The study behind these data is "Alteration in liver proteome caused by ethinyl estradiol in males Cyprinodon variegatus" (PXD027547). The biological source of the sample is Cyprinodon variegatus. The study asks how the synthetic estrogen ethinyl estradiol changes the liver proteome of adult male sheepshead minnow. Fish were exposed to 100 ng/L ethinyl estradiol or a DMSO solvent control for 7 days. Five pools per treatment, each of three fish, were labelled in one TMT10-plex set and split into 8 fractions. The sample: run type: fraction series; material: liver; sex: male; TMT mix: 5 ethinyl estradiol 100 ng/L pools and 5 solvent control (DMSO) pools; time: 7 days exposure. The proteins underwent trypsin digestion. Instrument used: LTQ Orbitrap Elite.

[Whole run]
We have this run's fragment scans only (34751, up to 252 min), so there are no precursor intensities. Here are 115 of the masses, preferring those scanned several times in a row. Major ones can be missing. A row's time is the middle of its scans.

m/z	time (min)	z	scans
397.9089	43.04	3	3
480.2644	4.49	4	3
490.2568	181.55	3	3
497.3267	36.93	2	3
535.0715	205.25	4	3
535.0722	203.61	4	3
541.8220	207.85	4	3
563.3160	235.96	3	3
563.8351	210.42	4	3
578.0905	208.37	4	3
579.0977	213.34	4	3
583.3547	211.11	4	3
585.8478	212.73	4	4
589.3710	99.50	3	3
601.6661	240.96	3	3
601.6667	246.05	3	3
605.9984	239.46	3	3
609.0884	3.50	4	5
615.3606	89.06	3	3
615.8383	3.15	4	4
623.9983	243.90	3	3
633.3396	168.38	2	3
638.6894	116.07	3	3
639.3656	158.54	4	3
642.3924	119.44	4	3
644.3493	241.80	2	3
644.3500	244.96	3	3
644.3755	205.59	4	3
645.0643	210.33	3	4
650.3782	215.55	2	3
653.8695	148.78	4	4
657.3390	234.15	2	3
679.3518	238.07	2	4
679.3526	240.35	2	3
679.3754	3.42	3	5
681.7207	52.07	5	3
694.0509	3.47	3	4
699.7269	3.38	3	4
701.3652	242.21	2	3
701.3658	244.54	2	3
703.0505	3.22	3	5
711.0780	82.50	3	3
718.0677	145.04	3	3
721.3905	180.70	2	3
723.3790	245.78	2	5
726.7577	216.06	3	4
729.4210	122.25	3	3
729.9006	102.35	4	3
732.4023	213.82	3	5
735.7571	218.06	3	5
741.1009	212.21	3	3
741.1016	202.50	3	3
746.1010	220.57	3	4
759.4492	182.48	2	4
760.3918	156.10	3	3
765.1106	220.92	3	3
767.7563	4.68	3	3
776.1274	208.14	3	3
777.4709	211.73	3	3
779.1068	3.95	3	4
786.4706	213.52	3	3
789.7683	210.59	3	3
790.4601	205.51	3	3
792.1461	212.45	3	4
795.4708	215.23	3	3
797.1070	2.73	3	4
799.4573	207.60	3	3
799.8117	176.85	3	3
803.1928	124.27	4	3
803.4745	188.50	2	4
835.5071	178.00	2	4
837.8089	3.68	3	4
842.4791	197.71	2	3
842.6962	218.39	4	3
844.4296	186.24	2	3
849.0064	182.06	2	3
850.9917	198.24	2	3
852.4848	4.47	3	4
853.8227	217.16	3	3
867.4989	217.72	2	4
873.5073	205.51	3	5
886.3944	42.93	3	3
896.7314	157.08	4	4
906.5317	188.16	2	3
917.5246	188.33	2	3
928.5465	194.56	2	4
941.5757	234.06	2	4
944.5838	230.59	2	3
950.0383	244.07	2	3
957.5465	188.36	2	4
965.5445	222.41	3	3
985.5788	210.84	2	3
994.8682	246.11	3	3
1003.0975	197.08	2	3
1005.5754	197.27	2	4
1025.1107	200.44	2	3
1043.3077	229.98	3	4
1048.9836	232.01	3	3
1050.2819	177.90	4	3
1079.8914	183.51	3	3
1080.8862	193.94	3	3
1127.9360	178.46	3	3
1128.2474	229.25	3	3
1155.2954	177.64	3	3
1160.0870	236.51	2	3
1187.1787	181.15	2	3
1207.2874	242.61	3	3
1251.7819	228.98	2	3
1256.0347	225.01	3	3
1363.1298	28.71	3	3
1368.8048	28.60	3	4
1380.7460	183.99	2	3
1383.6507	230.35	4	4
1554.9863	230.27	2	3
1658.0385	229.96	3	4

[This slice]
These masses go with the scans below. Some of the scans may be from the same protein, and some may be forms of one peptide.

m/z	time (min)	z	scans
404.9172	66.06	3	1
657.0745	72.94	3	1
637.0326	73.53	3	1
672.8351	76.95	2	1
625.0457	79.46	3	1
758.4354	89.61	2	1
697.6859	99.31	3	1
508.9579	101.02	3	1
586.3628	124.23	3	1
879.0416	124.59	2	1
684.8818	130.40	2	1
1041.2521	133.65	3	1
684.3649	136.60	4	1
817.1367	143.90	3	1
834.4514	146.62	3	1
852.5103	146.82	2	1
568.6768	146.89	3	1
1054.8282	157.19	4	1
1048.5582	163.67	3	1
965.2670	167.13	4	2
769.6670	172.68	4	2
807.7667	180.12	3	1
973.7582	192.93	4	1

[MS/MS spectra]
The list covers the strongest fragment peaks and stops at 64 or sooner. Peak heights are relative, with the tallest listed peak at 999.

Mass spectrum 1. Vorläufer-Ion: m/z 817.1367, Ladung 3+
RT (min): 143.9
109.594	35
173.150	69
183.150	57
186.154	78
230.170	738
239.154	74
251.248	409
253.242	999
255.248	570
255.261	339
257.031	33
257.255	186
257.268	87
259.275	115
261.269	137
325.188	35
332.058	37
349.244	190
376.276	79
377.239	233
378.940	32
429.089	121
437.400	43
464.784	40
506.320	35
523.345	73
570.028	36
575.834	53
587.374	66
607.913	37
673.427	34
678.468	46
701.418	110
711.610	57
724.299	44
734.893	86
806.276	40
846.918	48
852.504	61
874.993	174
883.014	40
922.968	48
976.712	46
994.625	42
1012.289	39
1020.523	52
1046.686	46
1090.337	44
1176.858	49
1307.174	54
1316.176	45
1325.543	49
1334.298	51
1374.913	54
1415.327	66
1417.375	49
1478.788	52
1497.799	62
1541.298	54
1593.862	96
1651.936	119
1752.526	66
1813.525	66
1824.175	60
Candidate: (+229.16)-FPLNPPTK(+229.16)EDLTDFK(+229.16)
Estimated confidence: almost certain
Protein: Phenazine biosynthesis like protein domain containing (A0A3Q2CSM0)
Annotation: 230.170 = cleaved tag, 349.244 = a1+, 376.276 = y1+, 377.239 = b1+, 506.320 = y2-NH3+, 523.345 = y2+, 587.374 = b3+, 673.427 = a4+, 701.418 = b4+, 852.504 = y5+, 874.993 = y11++, 1651.936 = y10+

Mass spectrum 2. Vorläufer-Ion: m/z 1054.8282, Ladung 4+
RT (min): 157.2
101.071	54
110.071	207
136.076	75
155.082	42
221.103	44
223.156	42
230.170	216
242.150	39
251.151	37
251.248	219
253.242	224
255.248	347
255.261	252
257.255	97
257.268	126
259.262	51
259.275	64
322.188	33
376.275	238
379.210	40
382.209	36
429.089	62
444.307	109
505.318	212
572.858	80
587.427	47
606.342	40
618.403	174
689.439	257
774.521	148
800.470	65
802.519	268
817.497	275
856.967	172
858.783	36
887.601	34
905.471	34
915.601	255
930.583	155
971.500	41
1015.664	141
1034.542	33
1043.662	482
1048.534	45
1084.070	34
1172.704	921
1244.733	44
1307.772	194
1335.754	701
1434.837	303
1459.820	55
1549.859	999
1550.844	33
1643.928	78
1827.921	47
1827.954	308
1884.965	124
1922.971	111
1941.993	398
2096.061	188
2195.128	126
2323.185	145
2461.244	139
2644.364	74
Candidate: (+229.16)-K(+229.16)SQIQEYVDYN(+0.98)GGPGVQHIALNTSNIIQAIEK(+229.16)
Estimated confidence: almost certain
Protein: 4-hydroxyphenylpyruvate dioxygenase (A0A3Q2E635)
Annotation: 101.071 = Imm-Q, 110.071 = Imm-H, 136.076 = Imm-Y, 155.082 = int. GP, 223.156 = int. HI-CO, 230.170 = cleaved tag, 242.150 = int. QI, 251.151 = int. HI, 322.188 = int. HIA, 376.275 = y1+, 379.210 = int. QHI, 382.209 = int. PGVQ, 505.318 = y2+, 587.427 = b1+, 618.403 = y3+, 689.439 = y4+, 774.521 = a3+, 800.470 = y5-NH3+, 802.519 = b3+, 817.497 = y5+, 856.967 = b10++, 887.601 = a4+, 905.471 = b11-H2O++, 915.601 = b4+, 930.583 = y6+, 971.500 = b13++, 1015.664 = a5+, 1043.662 = b5+, 1048.534 = b15++, 1172.704 = b6+, 1244.733 = y9+, 1307.772 = a7+, 1335.754 = b7+, 1434.837 = b8+, 1459.820 = y11+, 1549.859 = b9+, 1643.928 = y13+, 1827.954 = b11+, 1884.965 = b12+, 1941.993 = b13+, 2096.061 = b15+, 2195.128 = b16+, 2323.185 = b17+, 2644.364 = b20+

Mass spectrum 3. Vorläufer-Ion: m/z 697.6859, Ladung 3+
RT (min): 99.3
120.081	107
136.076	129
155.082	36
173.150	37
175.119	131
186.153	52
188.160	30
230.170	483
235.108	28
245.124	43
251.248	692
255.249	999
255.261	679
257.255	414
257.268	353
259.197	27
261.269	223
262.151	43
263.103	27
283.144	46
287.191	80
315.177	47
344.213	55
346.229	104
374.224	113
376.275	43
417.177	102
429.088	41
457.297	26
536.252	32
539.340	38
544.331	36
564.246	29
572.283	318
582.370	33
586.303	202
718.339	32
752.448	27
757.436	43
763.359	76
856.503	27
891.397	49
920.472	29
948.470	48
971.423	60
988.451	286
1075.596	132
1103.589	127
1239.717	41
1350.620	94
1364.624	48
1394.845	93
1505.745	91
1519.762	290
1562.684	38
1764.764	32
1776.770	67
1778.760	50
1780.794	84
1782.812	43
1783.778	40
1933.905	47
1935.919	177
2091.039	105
Candidate: (+229.16)-GSPDC(+57.02)K(+229.16)PGFDFYSR
Estimated confidence: almost certain
Protein: Phenazine biosynthesis like protein domain containing (A0A3Q2CSM0)
Annotation: 120.081 = Imm-F, 136.076 = Imm-Y, 175.119 = y1+, 230.170 = cleaved tag, 245.124 = y2-NH3+, 259.197 = a1+, 262.151 = y2+, 287.191 = b1+, 346.229 = a2+, 374.224 = b2+, 417.177 = int. PGFD, 564.246 = int. PGFDF, 572.283 = y4+, 586.303 = b4+, 891.397 = y7+, 971.423 = y8-NH3+, 988.451 = y8+, 1075.596 = a6+, 1103.589 = b6+, 1505.745 = y10+, 1519.762 = b10+, 2091.039 = p+

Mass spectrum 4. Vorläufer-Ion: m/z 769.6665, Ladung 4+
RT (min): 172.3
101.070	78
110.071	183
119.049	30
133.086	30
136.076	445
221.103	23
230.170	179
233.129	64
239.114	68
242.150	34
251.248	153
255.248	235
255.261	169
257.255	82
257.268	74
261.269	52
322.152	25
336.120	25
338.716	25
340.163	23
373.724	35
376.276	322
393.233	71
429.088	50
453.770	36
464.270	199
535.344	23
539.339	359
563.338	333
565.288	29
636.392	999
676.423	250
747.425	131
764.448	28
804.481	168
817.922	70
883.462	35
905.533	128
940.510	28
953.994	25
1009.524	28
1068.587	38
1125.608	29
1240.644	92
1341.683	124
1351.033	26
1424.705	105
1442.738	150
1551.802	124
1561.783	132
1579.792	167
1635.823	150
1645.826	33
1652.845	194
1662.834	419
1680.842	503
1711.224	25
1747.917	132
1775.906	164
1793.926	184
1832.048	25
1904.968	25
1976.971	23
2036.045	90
Candidate: (+229.16)-YAVIQTYGDTTHTLIEYLQPYK(+229.16)
Estimated confidence: almost certain
Protein: 4-hydroxyphenylpyruvate dioxygenase (A0A3Q2E635)
Annotation: 101.070 = Imm-Q, 110.071 = Imm-H, 136.076 = Imm-Y, 221.103 = int. TH-H2O, 230.170 = cleaved tag, 239.114 = int. TH, 242.150 = int. IQ, 322.152 = int. TTH-H2O, 336.120 = int. YGD, 340.163 = int. TTH, 376.276 = y1+, 393.233 = b1+, 464.270 = b2+, 535.344 = a3+, 539.339 = y2+, 563.338 = b3+, 636.392 = y3+, 676.423 = b4+, 747.425 = y4-NH3+, 764.448 = y4+, 804.481 = b5+, 905.533 = b6+, 1009.524 = b16-H2O++, 1068.587 = b7+, 1125.608 = b8+, 1240.644 = b9+, 1341.683 = b10+, 1442.738 = b11+, 1551.802 = a12+, 1561.783 = b12-H2O+, 1579.792 = b12+, 1652.845 = a13+, 1662.834 = b13-H2O+, 1680.842 = b13+, 1775.906 = b14-H2O+, 1793.926 = b14+, 2036.045 = b16+

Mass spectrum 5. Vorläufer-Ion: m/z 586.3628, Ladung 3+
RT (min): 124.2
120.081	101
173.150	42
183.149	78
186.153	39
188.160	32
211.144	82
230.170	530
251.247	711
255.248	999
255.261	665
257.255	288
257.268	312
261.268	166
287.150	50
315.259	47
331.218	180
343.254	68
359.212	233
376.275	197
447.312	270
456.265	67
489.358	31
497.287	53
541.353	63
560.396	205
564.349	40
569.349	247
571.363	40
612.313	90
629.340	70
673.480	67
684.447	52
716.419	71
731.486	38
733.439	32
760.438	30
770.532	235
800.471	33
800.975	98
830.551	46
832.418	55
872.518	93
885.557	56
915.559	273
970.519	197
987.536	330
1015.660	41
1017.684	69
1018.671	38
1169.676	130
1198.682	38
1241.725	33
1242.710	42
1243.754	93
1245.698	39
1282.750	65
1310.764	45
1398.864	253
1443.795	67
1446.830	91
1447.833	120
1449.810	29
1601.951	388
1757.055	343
Candidate: (+229.16)-EPLFRDPLLAK(+229.16)
Estimated confidence: almost certain
Protein: 4-hydroxyphenylpyruvate dioxygenase (A0A3Q2E635)
Annotation: 120.081 = Imm-F, 230.170 = cleaved tag, 331.218 = a1+, 359.212 = b1+, 376.275 = y1+, 447.312 = y2+, 456.265 = b2+, 541.353 = a3+, 560.396 = y3+, 569.349 = b3+, 629.340 = int. PLFRD, 673.480 = y4+, 716.419 = b4+, 770.532 = y5+, 872.518 = b5+, 885.557 = y6+, 970.519 = b6-NH3+, 987.536 = b6+, 1310.764 = b9+, 1398.864 = y10+

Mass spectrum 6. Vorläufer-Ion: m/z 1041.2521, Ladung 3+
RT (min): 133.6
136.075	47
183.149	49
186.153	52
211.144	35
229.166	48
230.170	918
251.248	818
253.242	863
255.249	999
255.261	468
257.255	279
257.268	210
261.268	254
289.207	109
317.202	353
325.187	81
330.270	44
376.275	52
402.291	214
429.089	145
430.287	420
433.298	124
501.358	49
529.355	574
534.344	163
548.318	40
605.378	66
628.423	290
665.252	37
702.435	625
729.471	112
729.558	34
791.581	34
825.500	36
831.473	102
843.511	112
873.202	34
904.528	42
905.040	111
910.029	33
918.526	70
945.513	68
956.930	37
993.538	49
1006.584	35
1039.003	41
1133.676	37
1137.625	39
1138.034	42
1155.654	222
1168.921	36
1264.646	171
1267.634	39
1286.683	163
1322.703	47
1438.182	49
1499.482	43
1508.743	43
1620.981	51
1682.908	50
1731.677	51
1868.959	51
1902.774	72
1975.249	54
Candidate: (+229.16)-SIVVTNYEETIK(+229.16)MPINEPATGK(+229.16)
Estimated confidence: almost certain
Protein: 4-hydroxyphenylpyruvate dioxygenase (A0A3Q2E635)
Annotation: 136.075 = Imm-Y, 230.170 = cleaved tag, 289.207 = a1+, 317.202 = b1+, 325.187 = int. PIN, 376.275 = y1+, 402.291 = a2+, 430.287 = b2+, 433.298 = y2+, 501.358 = a3+, 529.355 = b3+, 534.344 = y3+, 605.378 = y4+, 628.423 = b4+, 702.435 = y5+, 729.471 = b5+, 825.500 = b6-H2O+, 831.473 = y6+, 843.511 = b6+, 918.526 = b12++, 945.513 = y7+, 1006.584 = b7+, 1155.654 = y9+, 1264.646 = b9+, 1286.683 = y10+

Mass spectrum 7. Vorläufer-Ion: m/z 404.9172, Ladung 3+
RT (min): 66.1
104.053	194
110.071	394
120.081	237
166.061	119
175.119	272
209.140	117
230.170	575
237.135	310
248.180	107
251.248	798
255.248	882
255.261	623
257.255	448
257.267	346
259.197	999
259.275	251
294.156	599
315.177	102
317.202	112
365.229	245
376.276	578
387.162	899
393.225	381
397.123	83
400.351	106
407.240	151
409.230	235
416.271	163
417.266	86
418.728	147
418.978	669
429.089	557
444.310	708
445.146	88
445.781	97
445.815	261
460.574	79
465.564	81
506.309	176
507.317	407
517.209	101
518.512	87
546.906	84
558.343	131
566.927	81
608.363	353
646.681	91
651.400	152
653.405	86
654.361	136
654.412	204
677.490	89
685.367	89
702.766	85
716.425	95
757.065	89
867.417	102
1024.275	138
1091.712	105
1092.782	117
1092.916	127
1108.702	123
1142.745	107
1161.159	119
Candidate: VHGVIVTMK(+229.16)
Estimated confidence: almost certain
Protein: Phenazine biosynthesis like protein domain containing (A0A3Q2CSM0)
Annotation: 104.053 = Imm-M, 110.071 = Imm-H, 209.140 = a2+, 230.170 = cleaved tag, 237.135 = b2+, 294.156 = b3+, 365.229 = a4+, 376.276 = y1+, 393.225 = b4+, 407.240 = int. HGVI, 506.309 = b5+, 507.317 = y2+, 608.363 = y3+

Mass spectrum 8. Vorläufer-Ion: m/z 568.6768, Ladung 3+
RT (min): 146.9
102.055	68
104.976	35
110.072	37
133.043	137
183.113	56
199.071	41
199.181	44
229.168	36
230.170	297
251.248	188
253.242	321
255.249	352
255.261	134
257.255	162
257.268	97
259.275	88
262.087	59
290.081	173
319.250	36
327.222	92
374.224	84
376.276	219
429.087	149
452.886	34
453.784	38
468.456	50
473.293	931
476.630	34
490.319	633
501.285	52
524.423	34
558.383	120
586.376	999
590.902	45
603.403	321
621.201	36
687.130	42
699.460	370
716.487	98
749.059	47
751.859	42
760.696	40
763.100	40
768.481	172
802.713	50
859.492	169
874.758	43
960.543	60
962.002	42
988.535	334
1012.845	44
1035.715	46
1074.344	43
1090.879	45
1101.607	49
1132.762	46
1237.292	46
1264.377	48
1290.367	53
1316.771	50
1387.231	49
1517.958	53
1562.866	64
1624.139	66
Candidate: (+229.16)-SGVILC(+57.02)ELINK(+229.16)
Estimated confidence: almost certain
Protein: Calponin (A0A3Q2ECE5)
Annotation: 102.055 = Imm-E, 133.043 = Imm-C(cam), 230.170 = cleaved tag, 262.087 = int. C(+57.02)E-CO, 290.081 = int. C(+57.02)E, 374.224 = b2+, 376.276 = y1+, 473.293 = b3+, 490.319 = y2+, 558.383 = a4+, 586.376 = b4+, 603.403 = y3+, 699.460 = b5+, 716.487 = y4+, 859.492 = b6+, 960.543 = a7+, 988.535 = b7+

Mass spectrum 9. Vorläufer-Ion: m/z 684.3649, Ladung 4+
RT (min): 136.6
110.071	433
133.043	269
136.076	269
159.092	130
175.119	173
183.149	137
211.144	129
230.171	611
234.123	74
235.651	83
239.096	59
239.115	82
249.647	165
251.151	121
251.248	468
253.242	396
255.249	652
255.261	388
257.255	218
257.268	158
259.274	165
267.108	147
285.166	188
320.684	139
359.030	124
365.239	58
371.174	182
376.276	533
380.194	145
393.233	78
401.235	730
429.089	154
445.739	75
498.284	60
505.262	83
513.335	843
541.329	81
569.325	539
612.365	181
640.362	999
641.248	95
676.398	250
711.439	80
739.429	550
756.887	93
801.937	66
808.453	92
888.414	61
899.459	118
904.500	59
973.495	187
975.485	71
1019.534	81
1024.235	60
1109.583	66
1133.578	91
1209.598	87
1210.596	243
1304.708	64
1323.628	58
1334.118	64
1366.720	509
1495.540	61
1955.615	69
Candidate: (+229.16)-GNPAAVC(+57.02)PLLHELNDDLYHK(+229.16)
Estimated confidence: almost certain
Protein: Phenazine biosynthesis like protein domain containing (A0A3Q2CSM0)
Annotation: 110.071 = Imm-H, 133.043 = Imm-C(cam), 136.076 = Imm-Y, 183.149 = int. PL-CO, 211.144 = int. PL, 230.171 = cleaved tag, 239.115 = int. HE-CO, 251.151 = int. LH, 267.108 = int. HE, 371.174 = int. C(+57.02)PL, 376.276 = y1+, 380.194 = int. LHE, 401.235 = b2+, 498.284 = b3+, 513.335 = y2+, 541.329 = a4+, 569.325 = b4+, 612.365 = a5+, 640.362 = b5+, 676.398 = y3+, 711.439 = a6+, 739.429 = b6+, 756.887 = y10++, 899.459 = b7+, 904.500 = y5+, 973.495 = b16++, 1019.534 = y6+, 1133.578 = y7+

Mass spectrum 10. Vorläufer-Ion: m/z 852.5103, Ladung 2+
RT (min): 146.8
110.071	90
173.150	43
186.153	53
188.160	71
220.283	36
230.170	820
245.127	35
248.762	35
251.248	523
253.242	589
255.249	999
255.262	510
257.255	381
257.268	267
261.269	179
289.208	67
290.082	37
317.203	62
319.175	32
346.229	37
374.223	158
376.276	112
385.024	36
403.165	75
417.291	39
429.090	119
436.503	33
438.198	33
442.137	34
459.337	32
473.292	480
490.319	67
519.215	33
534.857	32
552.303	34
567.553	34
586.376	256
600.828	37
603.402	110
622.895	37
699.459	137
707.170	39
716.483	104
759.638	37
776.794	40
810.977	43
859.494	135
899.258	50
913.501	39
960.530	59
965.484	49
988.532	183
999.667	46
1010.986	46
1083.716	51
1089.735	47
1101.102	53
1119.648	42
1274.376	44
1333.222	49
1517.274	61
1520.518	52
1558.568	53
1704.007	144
Same neutral mass as scan 8, at another charge and at about the same time. Recurring here: that scan's b4+, b5+, b6+, b7+, y1+, y2+, y3+ and y4+.
Candidate: (+229.16)-SGVILC(+57.02)ELINK(+229.16)
Estimated confidence: almost certain
Protein: Calponin (A0A3Q2ECE5)
Annotation: 230.170 = cleaved tag, 289.208 = a1+, 317.203 = b1+, 346.229 = a2+, 374.223 = b2+, 376.276 = y1+, 403.165 = int. LC(+57.02)E, 473.292 = b3+, 490.319 = y2+, 586.376 = b4+, 603.402 = y3+, 699.459 = b5+, 716.483 = y4+, 859.494 = b6+, 988.532 = b7+, 1704.007 = p+

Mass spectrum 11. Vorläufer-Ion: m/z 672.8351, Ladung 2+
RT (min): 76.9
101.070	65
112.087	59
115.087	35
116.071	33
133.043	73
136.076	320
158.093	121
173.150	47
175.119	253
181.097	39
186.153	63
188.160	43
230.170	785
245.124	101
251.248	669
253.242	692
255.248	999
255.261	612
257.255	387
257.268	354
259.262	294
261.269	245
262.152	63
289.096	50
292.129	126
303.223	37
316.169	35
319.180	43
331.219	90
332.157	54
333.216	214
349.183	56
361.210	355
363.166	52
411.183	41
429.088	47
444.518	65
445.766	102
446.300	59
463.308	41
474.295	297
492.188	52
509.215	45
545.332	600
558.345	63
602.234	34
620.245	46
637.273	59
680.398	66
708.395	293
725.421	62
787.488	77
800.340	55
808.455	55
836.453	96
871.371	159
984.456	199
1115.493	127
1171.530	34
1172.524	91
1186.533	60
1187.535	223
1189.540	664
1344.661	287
Candidate: (+229.16)-MLAYQC(+57.02)SSR
Estimated confidence: almost certain
Protein: Phenazine biosynthesis like protein domain containing (A0A3Q2CSM0)
Annotation: 101.070 = Imm-Q, 112.087 = Imm-R-NH3, 133.043 = Imm-C(cam), 136.076 = Imm-Y, 158.093 = y1-NH3+, 175.119 = y1+, 230.170 = cleaved tag, 245.124 = y2-NH3+, 262.152 = y2+, 332.157 = y3-NH3+, 333.216 = a1+, 349.183 = y3+, 361.210 = b1+, 363.166 = int. AYQ, 446.300 = a2+, 474.295 = b2+, 492.188 = y4-NH3+, 509.215 = y4+, 545.332 = b3+, 620.245 = y5-NH3+, 637.273 = y5+, 680.398 = a4+, 708.395 = b4+, 800.340 = y6+, 808.455 = a5+, 836.453 = b5+, 871.371 = y7+, 984.456 = y8+, 1344.661 = p+

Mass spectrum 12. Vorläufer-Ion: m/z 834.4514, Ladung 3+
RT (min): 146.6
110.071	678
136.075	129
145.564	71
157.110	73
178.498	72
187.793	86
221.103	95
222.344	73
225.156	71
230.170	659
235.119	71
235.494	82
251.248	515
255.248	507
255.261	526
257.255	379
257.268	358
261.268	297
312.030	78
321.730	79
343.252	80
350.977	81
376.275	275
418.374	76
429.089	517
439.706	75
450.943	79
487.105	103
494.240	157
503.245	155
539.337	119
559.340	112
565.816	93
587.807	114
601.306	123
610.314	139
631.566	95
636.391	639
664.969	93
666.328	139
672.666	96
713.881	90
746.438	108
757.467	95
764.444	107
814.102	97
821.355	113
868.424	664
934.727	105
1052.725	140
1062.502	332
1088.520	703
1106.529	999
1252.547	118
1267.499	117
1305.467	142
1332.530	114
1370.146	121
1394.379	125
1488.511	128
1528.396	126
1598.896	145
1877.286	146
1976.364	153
Against scan 4, this peptide measures about 574.30 Da lighter. Shared peaks include scan 4's y1+, y2+, y3+ and y4+. Shifted by that mass: scan 4's b9+ to 666.328 (b4+ here), b11+ to 868.424 (b6+ here), b13+ to 1106.529 (b8+ here).
Candidate: (+229.16)-TYGDTTHTLIEYLQPYK(+229.16)
Estimated confidence: almost certain
Protein: 4-hydroxyphenylpyruvate dioxygenase (A0A3Q2E635)
Annotation: 110.071 = Imm-H, 136.075 = Imm-Y, 230.170 = cleaved tag, 376.275 = y1+, 494.240 = b7-H2O++, 503.245 = b7++, 539.337 = y2+, 601.306 = b9-H2O++, 610.314 = b9++, 636.391 = y3+, 666.328 = b4+, 746.438 = y4-H2O+, 764.444 = y4+, 868.424 = b6+, 1088.520 = b8-H2O+, 1106.529 = b8+

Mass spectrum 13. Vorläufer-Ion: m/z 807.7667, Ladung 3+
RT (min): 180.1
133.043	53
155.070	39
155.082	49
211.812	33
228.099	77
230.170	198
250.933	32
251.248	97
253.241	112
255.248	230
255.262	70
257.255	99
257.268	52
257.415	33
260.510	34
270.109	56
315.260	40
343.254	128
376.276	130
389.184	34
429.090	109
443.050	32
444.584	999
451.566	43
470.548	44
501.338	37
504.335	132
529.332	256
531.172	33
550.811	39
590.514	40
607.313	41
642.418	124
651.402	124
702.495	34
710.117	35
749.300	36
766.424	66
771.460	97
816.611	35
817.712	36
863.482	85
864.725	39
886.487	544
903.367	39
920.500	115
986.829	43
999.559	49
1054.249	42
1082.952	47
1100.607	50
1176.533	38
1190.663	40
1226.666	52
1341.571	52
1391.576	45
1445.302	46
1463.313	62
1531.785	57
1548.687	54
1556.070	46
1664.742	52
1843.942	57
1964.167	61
Candidate: (+229.16)-IWIEDITGC(+57.02)AIGPDFQK(+229.16)
Estimated confidence: almost certain
Protein: Calponin (A0A3Q2ECE5)
Annotation: 133.043 = Imm-C(cam), 230.170 = cleaved tag, 270.109 = int. GPD, 315.260 = a1+, 343.254 = b1+, 376.276 = y1+, 501.338 = a2+, 504.335 = y2+, 529.332 = b2+, 642.418 = b3+, 651.402 = y3+, 766.424 = y4+, 771.460 = b4+, 863.482 = y5+, 886.487 = b5+, 920.500 = y6+

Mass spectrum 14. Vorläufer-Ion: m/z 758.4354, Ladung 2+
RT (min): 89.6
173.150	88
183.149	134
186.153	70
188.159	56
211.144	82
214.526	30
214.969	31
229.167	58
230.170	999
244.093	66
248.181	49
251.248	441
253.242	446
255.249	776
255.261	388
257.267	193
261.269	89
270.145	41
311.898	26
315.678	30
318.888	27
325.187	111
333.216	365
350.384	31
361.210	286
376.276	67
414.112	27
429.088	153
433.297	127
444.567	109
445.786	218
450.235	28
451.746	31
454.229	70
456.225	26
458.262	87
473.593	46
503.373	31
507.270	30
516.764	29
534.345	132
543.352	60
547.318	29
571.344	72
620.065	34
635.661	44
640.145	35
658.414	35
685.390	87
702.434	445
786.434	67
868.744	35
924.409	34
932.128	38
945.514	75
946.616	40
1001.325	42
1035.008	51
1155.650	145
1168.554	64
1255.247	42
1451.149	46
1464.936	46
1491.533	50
Against scan 6, the neutral mass is about 1605.88 Da lighter. Shared peaks include that scan's y1+, y2+, y3+, y5+, y7+ and y9+.
Candidate: (+229.16)-MPINEPATGK(+229.16)
Estimated confidence: almost certain
Protein: 4-hydroxyphenylpyruvate dioxygenase (A0A3Q2E635)
Annotation: 230.170 = cleaved tag, 270.145 = int. PAT, 325.187 = int. PIN, 333.216 = a1+, 361.210 = b1+, 376.276 = y1+, 433.297 = y2+, 454.229 = int. PINE, 458.262 = b2+, 534.345 = y3+, 543.352 = a3+, 571.344 = b3+, 685.390 = b4+, 702.434 = y5+, 945.514 = y7+, 1155.650 = y9+

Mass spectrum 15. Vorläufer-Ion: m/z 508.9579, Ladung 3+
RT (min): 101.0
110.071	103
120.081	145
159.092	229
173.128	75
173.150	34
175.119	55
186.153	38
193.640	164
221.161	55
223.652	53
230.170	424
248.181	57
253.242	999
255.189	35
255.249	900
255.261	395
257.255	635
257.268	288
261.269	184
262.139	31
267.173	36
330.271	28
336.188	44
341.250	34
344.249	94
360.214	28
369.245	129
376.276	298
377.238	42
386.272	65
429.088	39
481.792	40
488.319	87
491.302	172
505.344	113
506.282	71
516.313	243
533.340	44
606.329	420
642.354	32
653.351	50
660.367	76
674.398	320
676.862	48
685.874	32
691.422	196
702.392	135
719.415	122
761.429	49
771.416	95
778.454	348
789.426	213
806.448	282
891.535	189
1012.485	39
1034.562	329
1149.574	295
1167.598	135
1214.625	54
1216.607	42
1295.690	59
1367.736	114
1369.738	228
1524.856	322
Candidate: (+229.16)-RFWSIDDK(+229.16)
Estimated confidence: almost certain
Protein: 4-hydroxyphenylpyruvate dioxygenase (A0A3Q2E635)
Annotation: 120.081 = Imm-F, 159.092 = Imm-W, 193.640 = b1++, 230.170 = cleaved tag, 267.173 = b2++, 360.214 = b3++, 376.276 = y1+, 386.272 = b1+, 491.302 = y2+, 505.344 = a2+, 516.313 = b2-NH3+, 533.340 = b2+, 606.329 = y3+, 691.422 = a3+, 702.392 = b3-NH3+, 719.415 = b3+, 778.454 = a4+, 789.426 = b4-NH3+, 806.448 = b4+, 1034.562 = b6+, 1149.574 = b7+, 1524.856 = p+

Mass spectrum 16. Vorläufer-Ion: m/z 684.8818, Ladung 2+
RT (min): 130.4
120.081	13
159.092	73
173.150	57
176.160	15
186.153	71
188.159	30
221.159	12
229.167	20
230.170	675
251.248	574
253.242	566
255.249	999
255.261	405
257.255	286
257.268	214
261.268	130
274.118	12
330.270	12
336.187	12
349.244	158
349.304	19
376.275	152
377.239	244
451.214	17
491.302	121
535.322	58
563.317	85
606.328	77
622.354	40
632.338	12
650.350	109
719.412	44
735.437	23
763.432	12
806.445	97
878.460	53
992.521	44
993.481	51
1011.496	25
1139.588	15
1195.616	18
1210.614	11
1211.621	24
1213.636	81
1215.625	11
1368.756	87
Relative to scan 15, the neutral mass is about 156.10 Da lighter. Recurring here: that scan's y1+, y2+ and y3+. Shifted by that mass: scan 15's b2+ to 377.239 (b1+ here), b3+ to 563.317 (b2+ here), b4+ to 650.350 (b3+ here), b6+ to 878.460 (b5+ here), b7+ to 993.481 (b6+ here).
Candidate: (+229.16)-FWSIDDK(+229.16)
Estimated confidence: almost certain
Protein: 4-hydroxyphenylpyruvate dioxygenase (A0A3Q2E635)
Annotation: 120.081 = Imm-F, 159.092 = Imm-W, 230.170 = cleaved tag, 349.244 = a1+, 376.275 = y1+, 377.239 = b1+, 491.302 = y2+, 535.322 = a2+, 563.317 = b2+, 606.328 = y3+, 622.354 = a3+, 632.338 = b3-H2O+, 650.350 = b3+, 719.412 = y4+, 735.437 = a4+, 763.432 = b4+, 806.445 = y5+, 878.460 = b5+, 992.521 = y6+, 993.481 = b6+, 1368.756 = p+

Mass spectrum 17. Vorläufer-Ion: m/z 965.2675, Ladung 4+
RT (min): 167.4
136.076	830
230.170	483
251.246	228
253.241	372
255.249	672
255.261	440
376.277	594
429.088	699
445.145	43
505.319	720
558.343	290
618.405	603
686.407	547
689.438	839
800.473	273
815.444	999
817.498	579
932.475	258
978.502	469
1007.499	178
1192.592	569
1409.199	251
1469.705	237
Compared with scan 2, this peptide measures about 358.24 Da lighter. The peaks in common include that scan's y1+, y2+, y3+, y4+ and y5+. Shifted by that mass: that scan's b11+ to 1469.705 (b10+ here).
Candidate: (+229.16)-SQIQEYVDYNGGPGVQHIALNTSNIIQAIEK(+229.16)
Estimated confidence: highly likely
Protein: 4-hydroxyphenylpyruvate dioxygenase (A0A3Q2E635)
Annotation: 136.076 = Imm-Y, 230.170 = cleaved tag, 376.277 = y1+, 505.319 = y2+, 558.343 = b3+, 618.405 = y3+, 686.407 = b4+, 689.438 = y4+, 800.473 = y5-NH3+, 815.444 = b5+, 817.498 = y5+, 978.502 = b6+, 1192.592 = b8+, 1469.705 = b10+

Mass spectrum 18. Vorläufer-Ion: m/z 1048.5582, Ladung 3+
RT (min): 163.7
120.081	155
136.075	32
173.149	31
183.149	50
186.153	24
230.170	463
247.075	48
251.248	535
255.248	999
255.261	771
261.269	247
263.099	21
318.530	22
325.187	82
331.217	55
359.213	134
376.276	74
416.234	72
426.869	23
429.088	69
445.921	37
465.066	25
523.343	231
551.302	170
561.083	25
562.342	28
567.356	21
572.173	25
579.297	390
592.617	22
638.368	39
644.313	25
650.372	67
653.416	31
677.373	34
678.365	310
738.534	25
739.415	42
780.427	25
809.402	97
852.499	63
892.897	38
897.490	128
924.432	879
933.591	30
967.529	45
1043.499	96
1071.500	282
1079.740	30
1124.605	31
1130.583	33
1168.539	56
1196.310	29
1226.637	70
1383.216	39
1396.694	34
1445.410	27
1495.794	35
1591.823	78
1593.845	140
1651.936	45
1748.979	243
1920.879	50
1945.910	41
Relative to scan 1, the neutral mass is about 694.26 Da heavier. Shared peaks include that scan's y1+, y2+, y5+ and y10+. Shifted by that mass: scan 1's b1+ to 1071.500 (b7+ here).
Candidate: (+229.16)-EGYVMDFPLNPPTK(+229.16)EDLTDFK(+229.16)
Estimated confidence: almost certain
Protein: Phenazine biosynthesis like protein domain containing (A0A3Q2CSM0)
Annotation: 120.081 = Imm-F, 136.075 = Imm-Y, 230.170 = cleaved tag, 247.075 = int. MD, 325.187 = int. PLN, 331.217 = a1+, 359.213 = b1+, 376.276 = y1+, 416.234 = b2+, 523.343 = y2+, 551.302 = a3+, 579.297 = b3+, 638.368 = y3+, 650.372 = a4+, 653.416 = int. PPTK(+229.16), 678.365 = b4+, 739.415 = y4+, 809.402 = b5+, 852.499 = y5+, 897.490 = int. PPTK(+229.16)ED, 924.432 = b6+, 967.529 = y6+, 1043.499 = a7+, 1071.500 = b7+, 1651.936 = y10+, 1748.979 = y11+

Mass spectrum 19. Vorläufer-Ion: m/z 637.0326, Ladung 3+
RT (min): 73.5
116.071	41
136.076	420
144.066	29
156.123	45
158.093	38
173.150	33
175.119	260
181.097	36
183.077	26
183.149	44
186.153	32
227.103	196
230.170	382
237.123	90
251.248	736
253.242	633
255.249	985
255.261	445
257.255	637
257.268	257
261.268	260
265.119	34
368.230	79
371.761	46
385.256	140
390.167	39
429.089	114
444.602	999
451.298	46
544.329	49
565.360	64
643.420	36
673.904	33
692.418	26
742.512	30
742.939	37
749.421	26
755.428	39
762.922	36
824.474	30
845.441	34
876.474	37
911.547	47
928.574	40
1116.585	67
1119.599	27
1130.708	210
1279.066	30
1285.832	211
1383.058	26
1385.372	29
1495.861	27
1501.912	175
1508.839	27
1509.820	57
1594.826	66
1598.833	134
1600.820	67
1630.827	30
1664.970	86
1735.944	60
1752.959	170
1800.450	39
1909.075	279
Candidate: (+42.01)-TTYTDK(+229.16)GEK(+229.16)PLR
Estimated confidence: almost certain
Protein: 4-hydroxyphenylpyruvate dioxygenase (A0A3Q2E635)
Annotation: 116.071 = a1+, 136.076 = Imm-Y, 144.066 = b1+, 158.093 = y1-NH3+, 175.119 = y1+, 227.103 = b2-H2O+, 230.170 = cleaved tag, 368.230 = y3-NH3+, 371.761 = y4++, 385.256 = y3+, 390.167 = b3-H2O+, 544.329 = int. K(+229.16)GE, 643.420 = y7++, 692.418 = y8-NH3++, 742.512 = y4+, 742.939 = y9-NH3++, 762.922 = b9++, 824.474 = y10-NH3++, 911.547 = y6-NH3+, 928.574 = y6+, 1285.832 = y7+, 1501.912 = y9+, 1664.970 = y10+, 1909.075 = p+

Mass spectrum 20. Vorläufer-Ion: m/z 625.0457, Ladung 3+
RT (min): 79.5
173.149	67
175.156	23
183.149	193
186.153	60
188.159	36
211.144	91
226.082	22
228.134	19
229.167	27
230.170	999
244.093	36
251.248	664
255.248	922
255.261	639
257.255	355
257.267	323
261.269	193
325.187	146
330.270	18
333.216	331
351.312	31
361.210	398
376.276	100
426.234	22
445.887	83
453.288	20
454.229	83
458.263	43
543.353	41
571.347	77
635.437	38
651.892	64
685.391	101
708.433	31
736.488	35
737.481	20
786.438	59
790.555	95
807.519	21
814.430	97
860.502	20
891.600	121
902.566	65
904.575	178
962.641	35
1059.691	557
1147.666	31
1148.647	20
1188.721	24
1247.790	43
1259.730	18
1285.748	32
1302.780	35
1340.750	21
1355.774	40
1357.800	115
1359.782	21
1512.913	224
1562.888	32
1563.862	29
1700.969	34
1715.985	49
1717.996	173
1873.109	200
Compared with scan 14, this peptide measures about 357.26 Da heavier. The peaks in common include that scan's b1+, b2+, b3+, b4+ and y1+. Shifted by that mass: scan 14's y2+ to 790.555 (y3+ here), y3+ to 891.600 (y4+ here), y5+ to 1059.691 (y6+ here), y7+ to 1302.780 (y8+ here), y9+ to 1512.913 (y10+ here).
Candidate: (+229.16)-MPINEPATGK(+229.16)K(+229.16)
Estimated confidence: almost certain
Protein: 4-hydroxyphenylpyruvate dioxygenase (A0A3Q2E635)
Annotation: 230.170 = cleaved tag, 325.187 = int. PIN, 333.216 = a1+, 361.210 = b1+, 376.276 = y1+, 454.229 = int. PINE, 458.263 = b2+, 543.353 = a3+, 571.347 = b3+, 651.892 = y8++, 685.391 = b4+, 708.433 = y9++, 786.438 = a5+, 790.555 = y3+, 814.430 = b5+, 891.600 = y4+, 962.641 = y5+, 1059.691 = y6+, 1285.748 = y8-NH3+, 1302.780 = y8+, 1512.913 = y10+, 1873.109 = p+

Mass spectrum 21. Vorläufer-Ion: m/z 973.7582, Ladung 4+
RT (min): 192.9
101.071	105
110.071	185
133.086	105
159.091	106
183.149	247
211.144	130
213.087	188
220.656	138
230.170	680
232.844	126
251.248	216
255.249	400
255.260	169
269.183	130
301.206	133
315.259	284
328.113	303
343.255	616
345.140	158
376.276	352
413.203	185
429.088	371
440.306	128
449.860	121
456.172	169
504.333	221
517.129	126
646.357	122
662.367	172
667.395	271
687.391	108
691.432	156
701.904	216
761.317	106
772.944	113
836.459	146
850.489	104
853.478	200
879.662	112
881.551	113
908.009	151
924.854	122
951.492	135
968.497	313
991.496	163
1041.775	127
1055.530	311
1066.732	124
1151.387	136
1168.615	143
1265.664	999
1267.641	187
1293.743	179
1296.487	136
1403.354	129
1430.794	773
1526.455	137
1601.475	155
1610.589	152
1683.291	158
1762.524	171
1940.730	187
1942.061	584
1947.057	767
Candidate: (+229.16)-LPPPGLNFIDHIVGNQPDDQMVPISDWYQK(+229.16)
Estimated confidence: almost certain
Protein: 4-hydroxyphenylpyruvate dioxygenase (A0A3Q2E635)
Annotation: 101.071 = Imm-Q, 110.071 = Imm-H, 159.091 = Imm-W, 183.149 = int. PI-CO, 211.144 = int. PI, 213.087 = int. PD, 230.170 = cleaved tag, 315.259 = a1+, 328.113 = int. PDD, 343.255 = b1+, 376.276 = y1+, 413.203 = int. PISD, 440.306 = b2+, 456.172 = int. QPDD, 504.333 = y2+, 667.395 = y3+, 691.432 = b5+, 836.459 = y4-NH3+, 850.489 = b14++, 853.478 = y4+, 951.492 = y5-NH3+, 968.497 = y5+, 1055.530 = y6+, 1168.615 = y7+, 1265.664 = y8+, 1293.743 = b10+, 1430.794 = b11+, 1942.061 = b16+

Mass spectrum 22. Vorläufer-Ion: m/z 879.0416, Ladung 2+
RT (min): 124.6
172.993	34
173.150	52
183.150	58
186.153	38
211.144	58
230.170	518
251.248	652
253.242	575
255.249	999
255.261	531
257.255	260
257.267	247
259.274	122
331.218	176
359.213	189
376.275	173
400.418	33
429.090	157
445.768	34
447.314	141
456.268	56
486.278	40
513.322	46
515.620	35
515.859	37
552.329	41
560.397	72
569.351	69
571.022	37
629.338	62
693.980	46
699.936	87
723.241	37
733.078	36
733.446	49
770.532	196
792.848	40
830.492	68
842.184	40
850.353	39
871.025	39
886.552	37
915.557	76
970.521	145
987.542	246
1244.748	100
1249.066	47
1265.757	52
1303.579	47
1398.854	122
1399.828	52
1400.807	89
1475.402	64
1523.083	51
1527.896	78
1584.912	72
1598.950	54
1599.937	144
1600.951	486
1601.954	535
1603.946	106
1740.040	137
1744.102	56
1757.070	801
Same neutral mass as scan 5, at another charge and at about the same time. Shared peaks include scan 5's b2+, b3+, b6+, y1+, y2+, y3+, y5+ and y10+.
Candidate: (+229.16)-EPLFRDPLLAK(+229.16)
Estimated confidence: almost certain
Protein: 4-hydroxyphenylpyruvate dioxygenase (A0A3Q2E635)
Annotation: 230.170 = cleaved tag, 331.218 = a1+, 359.213 = b1+, 376.275 = y1+, 447.314 = y2+, 456.268 = b2+, 560.397 = y3+, 569.351 = b3+, 699.936 = y10++, 770.532 = y5+, 970.521 = b6-NH3+, 987.542 = b6+, 1398.854 = y10+, 1757.070 = p+

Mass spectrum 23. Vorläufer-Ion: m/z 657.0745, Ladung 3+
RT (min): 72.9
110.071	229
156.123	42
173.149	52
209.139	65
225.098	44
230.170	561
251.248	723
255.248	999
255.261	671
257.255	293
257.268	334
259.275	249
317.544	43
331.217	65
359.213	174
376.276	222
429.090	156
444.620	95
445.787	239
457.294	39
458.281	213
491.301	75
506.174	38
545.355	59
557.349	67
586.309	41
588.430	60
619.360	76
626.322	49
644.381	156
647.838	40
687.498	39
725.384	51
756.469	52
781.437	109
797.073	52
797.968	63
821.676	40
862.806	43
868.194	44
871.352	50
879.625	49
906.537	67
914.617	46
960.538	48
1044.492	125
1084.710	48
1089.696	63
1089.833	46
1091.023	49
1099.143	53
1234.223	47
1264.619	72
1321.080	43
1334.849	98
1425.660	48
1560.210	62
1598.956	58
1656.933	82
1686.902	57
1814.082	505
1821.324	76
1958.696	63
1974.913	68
Candidate: (+229.16)-EVVSHVIK(+229.16)QDK(+229.16)
Estimated confidence: almost certain
Protein: 4-hydroxyphenylpyruvate dioxygenase (A0A3Q2E635)
Annotation: 110.071 = Imm-H, 230.170 = cleaved tag, 331.217 = a1+, 359.213 = b1+, 376.276 = y1+, 458.281 = b2+, 491.301 = y2+, 545.355 = y5++, 557.349 = b3+, 619.360 = y3+, 644.381 = b4+, 756.469 = y9++, 781.437 = b5+, 1089.696 = y5+

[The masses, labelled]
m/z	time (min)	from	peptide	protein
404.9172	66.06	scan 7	VHGVIVTMK(+229.16)	Phenazine biosynthesis like protein domain containing (A0A3Q2CSM0)
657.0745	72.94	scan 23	(+229.16)-EVVSHVIK(+229.16)QDK(+229.16)	4-hydroxyphenylpyruvate dioxygenase (A0A3Q2E635)
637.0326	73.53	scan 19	(+42.01)-TTYTDK(+229.16)GEK(+229.16)PLR	4-hydroxyphenylpyruvate dioxygenase (A0A3Q2E635)
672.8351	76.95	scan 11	(+229.16)-MLAYQC(+57.02)SSR	Phenazine biosynthesis like protein domain containing (A0A3Q2CSM0)
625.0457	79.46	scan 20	(+229.16)-MPINEPATGK(+229.16)K(+229.16)	4-hydroxyphenylpyruvate dioxygenase (A0A3Q2E635)
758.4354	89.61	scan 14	(+229.16)-MPINEPATGK(+229.16)	4-hydroxyphenylpyruvate dioxygenase (A0A3Q2E635)
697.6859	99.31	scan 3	(+229.16)-GSPDC(+57.02)K(+229.16)PGFDFYSR	Phenazine biosynthesis like protein domain containing (A0A3Q2CSM0)
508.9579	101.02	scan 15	(+229.16)-RFWSIDDK(+229.16)	4-hydroxyphenylpyruvate dioxygenase (A0A3Q2E635)
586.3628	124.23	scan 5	(+229.16)-EPLFRDPLLAK(+229.16)	4-hydroxyphenylpyruvate dioxygenase (A0A3Q2E635)
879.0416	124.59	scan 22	(+229.16)-EPLFRDPLLAK(+229.16)	4-hydroxyphenylpyruvate dioxygenase (A0A3Q2E635)
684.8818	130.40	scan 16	(+229.16)-FWSIDDK(+229.16)	4-hydroxyphenylpyruvate dioxygenase (A0A3Q2E635)
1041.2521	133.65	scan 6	(+229.16)-SIVVTNYEETIK(+229.16)MPINEPATGK(+229.16)	4-hydroxyphenylpyruvate dioxygenase (A0A3Q2E635)
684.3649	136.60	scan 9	(+229.16)-GNPAAVC(+57.02)PLLHELNDDLYHK(+229.16)	Phenazine biosynthesis like protein domain containing (A0A3Q2CSM0)
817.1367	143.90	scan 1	(+229.16)-FPLNPPTK(+229.16)EDLTDFK(+229.16)	Phenazine biosynthesis like protein domain containing (A0A3Q2CSM0)
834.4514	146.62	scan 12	(+229.16)-TYGDTTHTLIEYLQPYK(+229.16)	4-hydroxyphenylpyruvate dioxygenase (A0A3Q2E635)
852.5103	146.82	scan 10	(+229.16)-SGVILC(+57.02)ELINK(+229.16)	Calponin (A0A3Q2ECE5)
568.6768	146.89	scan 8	(+229.16)-SGVILC(+57.02)ELINK(+229.16)	Calponin (A0A3Q2ECE5)
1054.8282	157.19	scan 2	(+229.16)-K(+229.16)SQIQEYVDYN(+0.98)GGPGVQHIALNTSNIIQAIEK(+229.16)	4-hydroxyphenylpyruvate dioxygenase (A0A3Q2E635)
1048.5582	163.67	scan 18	(+229.16)-EGYVMDFPLNPPTK(+229.16)EDLTDFK(+229.16)	Phenazine biosynthesis like protein domain containing (A0A3Q2CSM0)
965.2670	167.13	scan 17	(+229.16)-SQIQEYVDYNGGPGVQHIALNTSNIIQAIEK(+229.16)	4-hydroxyphenylpyruvate dioxygenase (A0A3Q2E635)
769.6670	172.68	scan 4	(+229.16)-YAVIQTYGDTTHTLIEYLQPYK(+229.16)	4-hydroxyphenylpyruvate dioxygenase (A0A3Q2E635)
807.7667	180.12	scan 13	(+229.16)-IWIEDITGC(+57.02)AIGPDFQK(+229.16)	Calponin (A0A3Q2ECE5)
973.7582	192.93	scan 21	(+229.16)-LPPPGLNFIDHIVGNQPDDQMVPISDWYQK(+229.16)	4-hydroxyphenylpyruvate dioxygenase (A0A3Q2E635)

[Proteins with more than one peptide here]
- Scans 1, 3, 7, 9, 11 and 18: 6 peptides of Phenazine biosynthesis like protein domain containing (A0A3Q2CSM0). These scans cover residues 18-37, 117-137, 193-215 and 249-257 of its 287 residues.
- Scans 2, 4, 5, 6, 12, 14, 15, 16, 17, 19, 20, 21, 22 and 23: 13 peptides of 4-hydroxyphenylpyruvate dioxygenase (A0A3Q2E635). These scans cover residues 2-13, 56-66, 133-154, 163-203, 209-216 and 227-281 of its 395 residues.
- Scans 8, 10 and 13: 2 peptides of Calponin (A0A3Q2ECE5). These scans cover residues 33-49 and 53-63 of its 317 residues.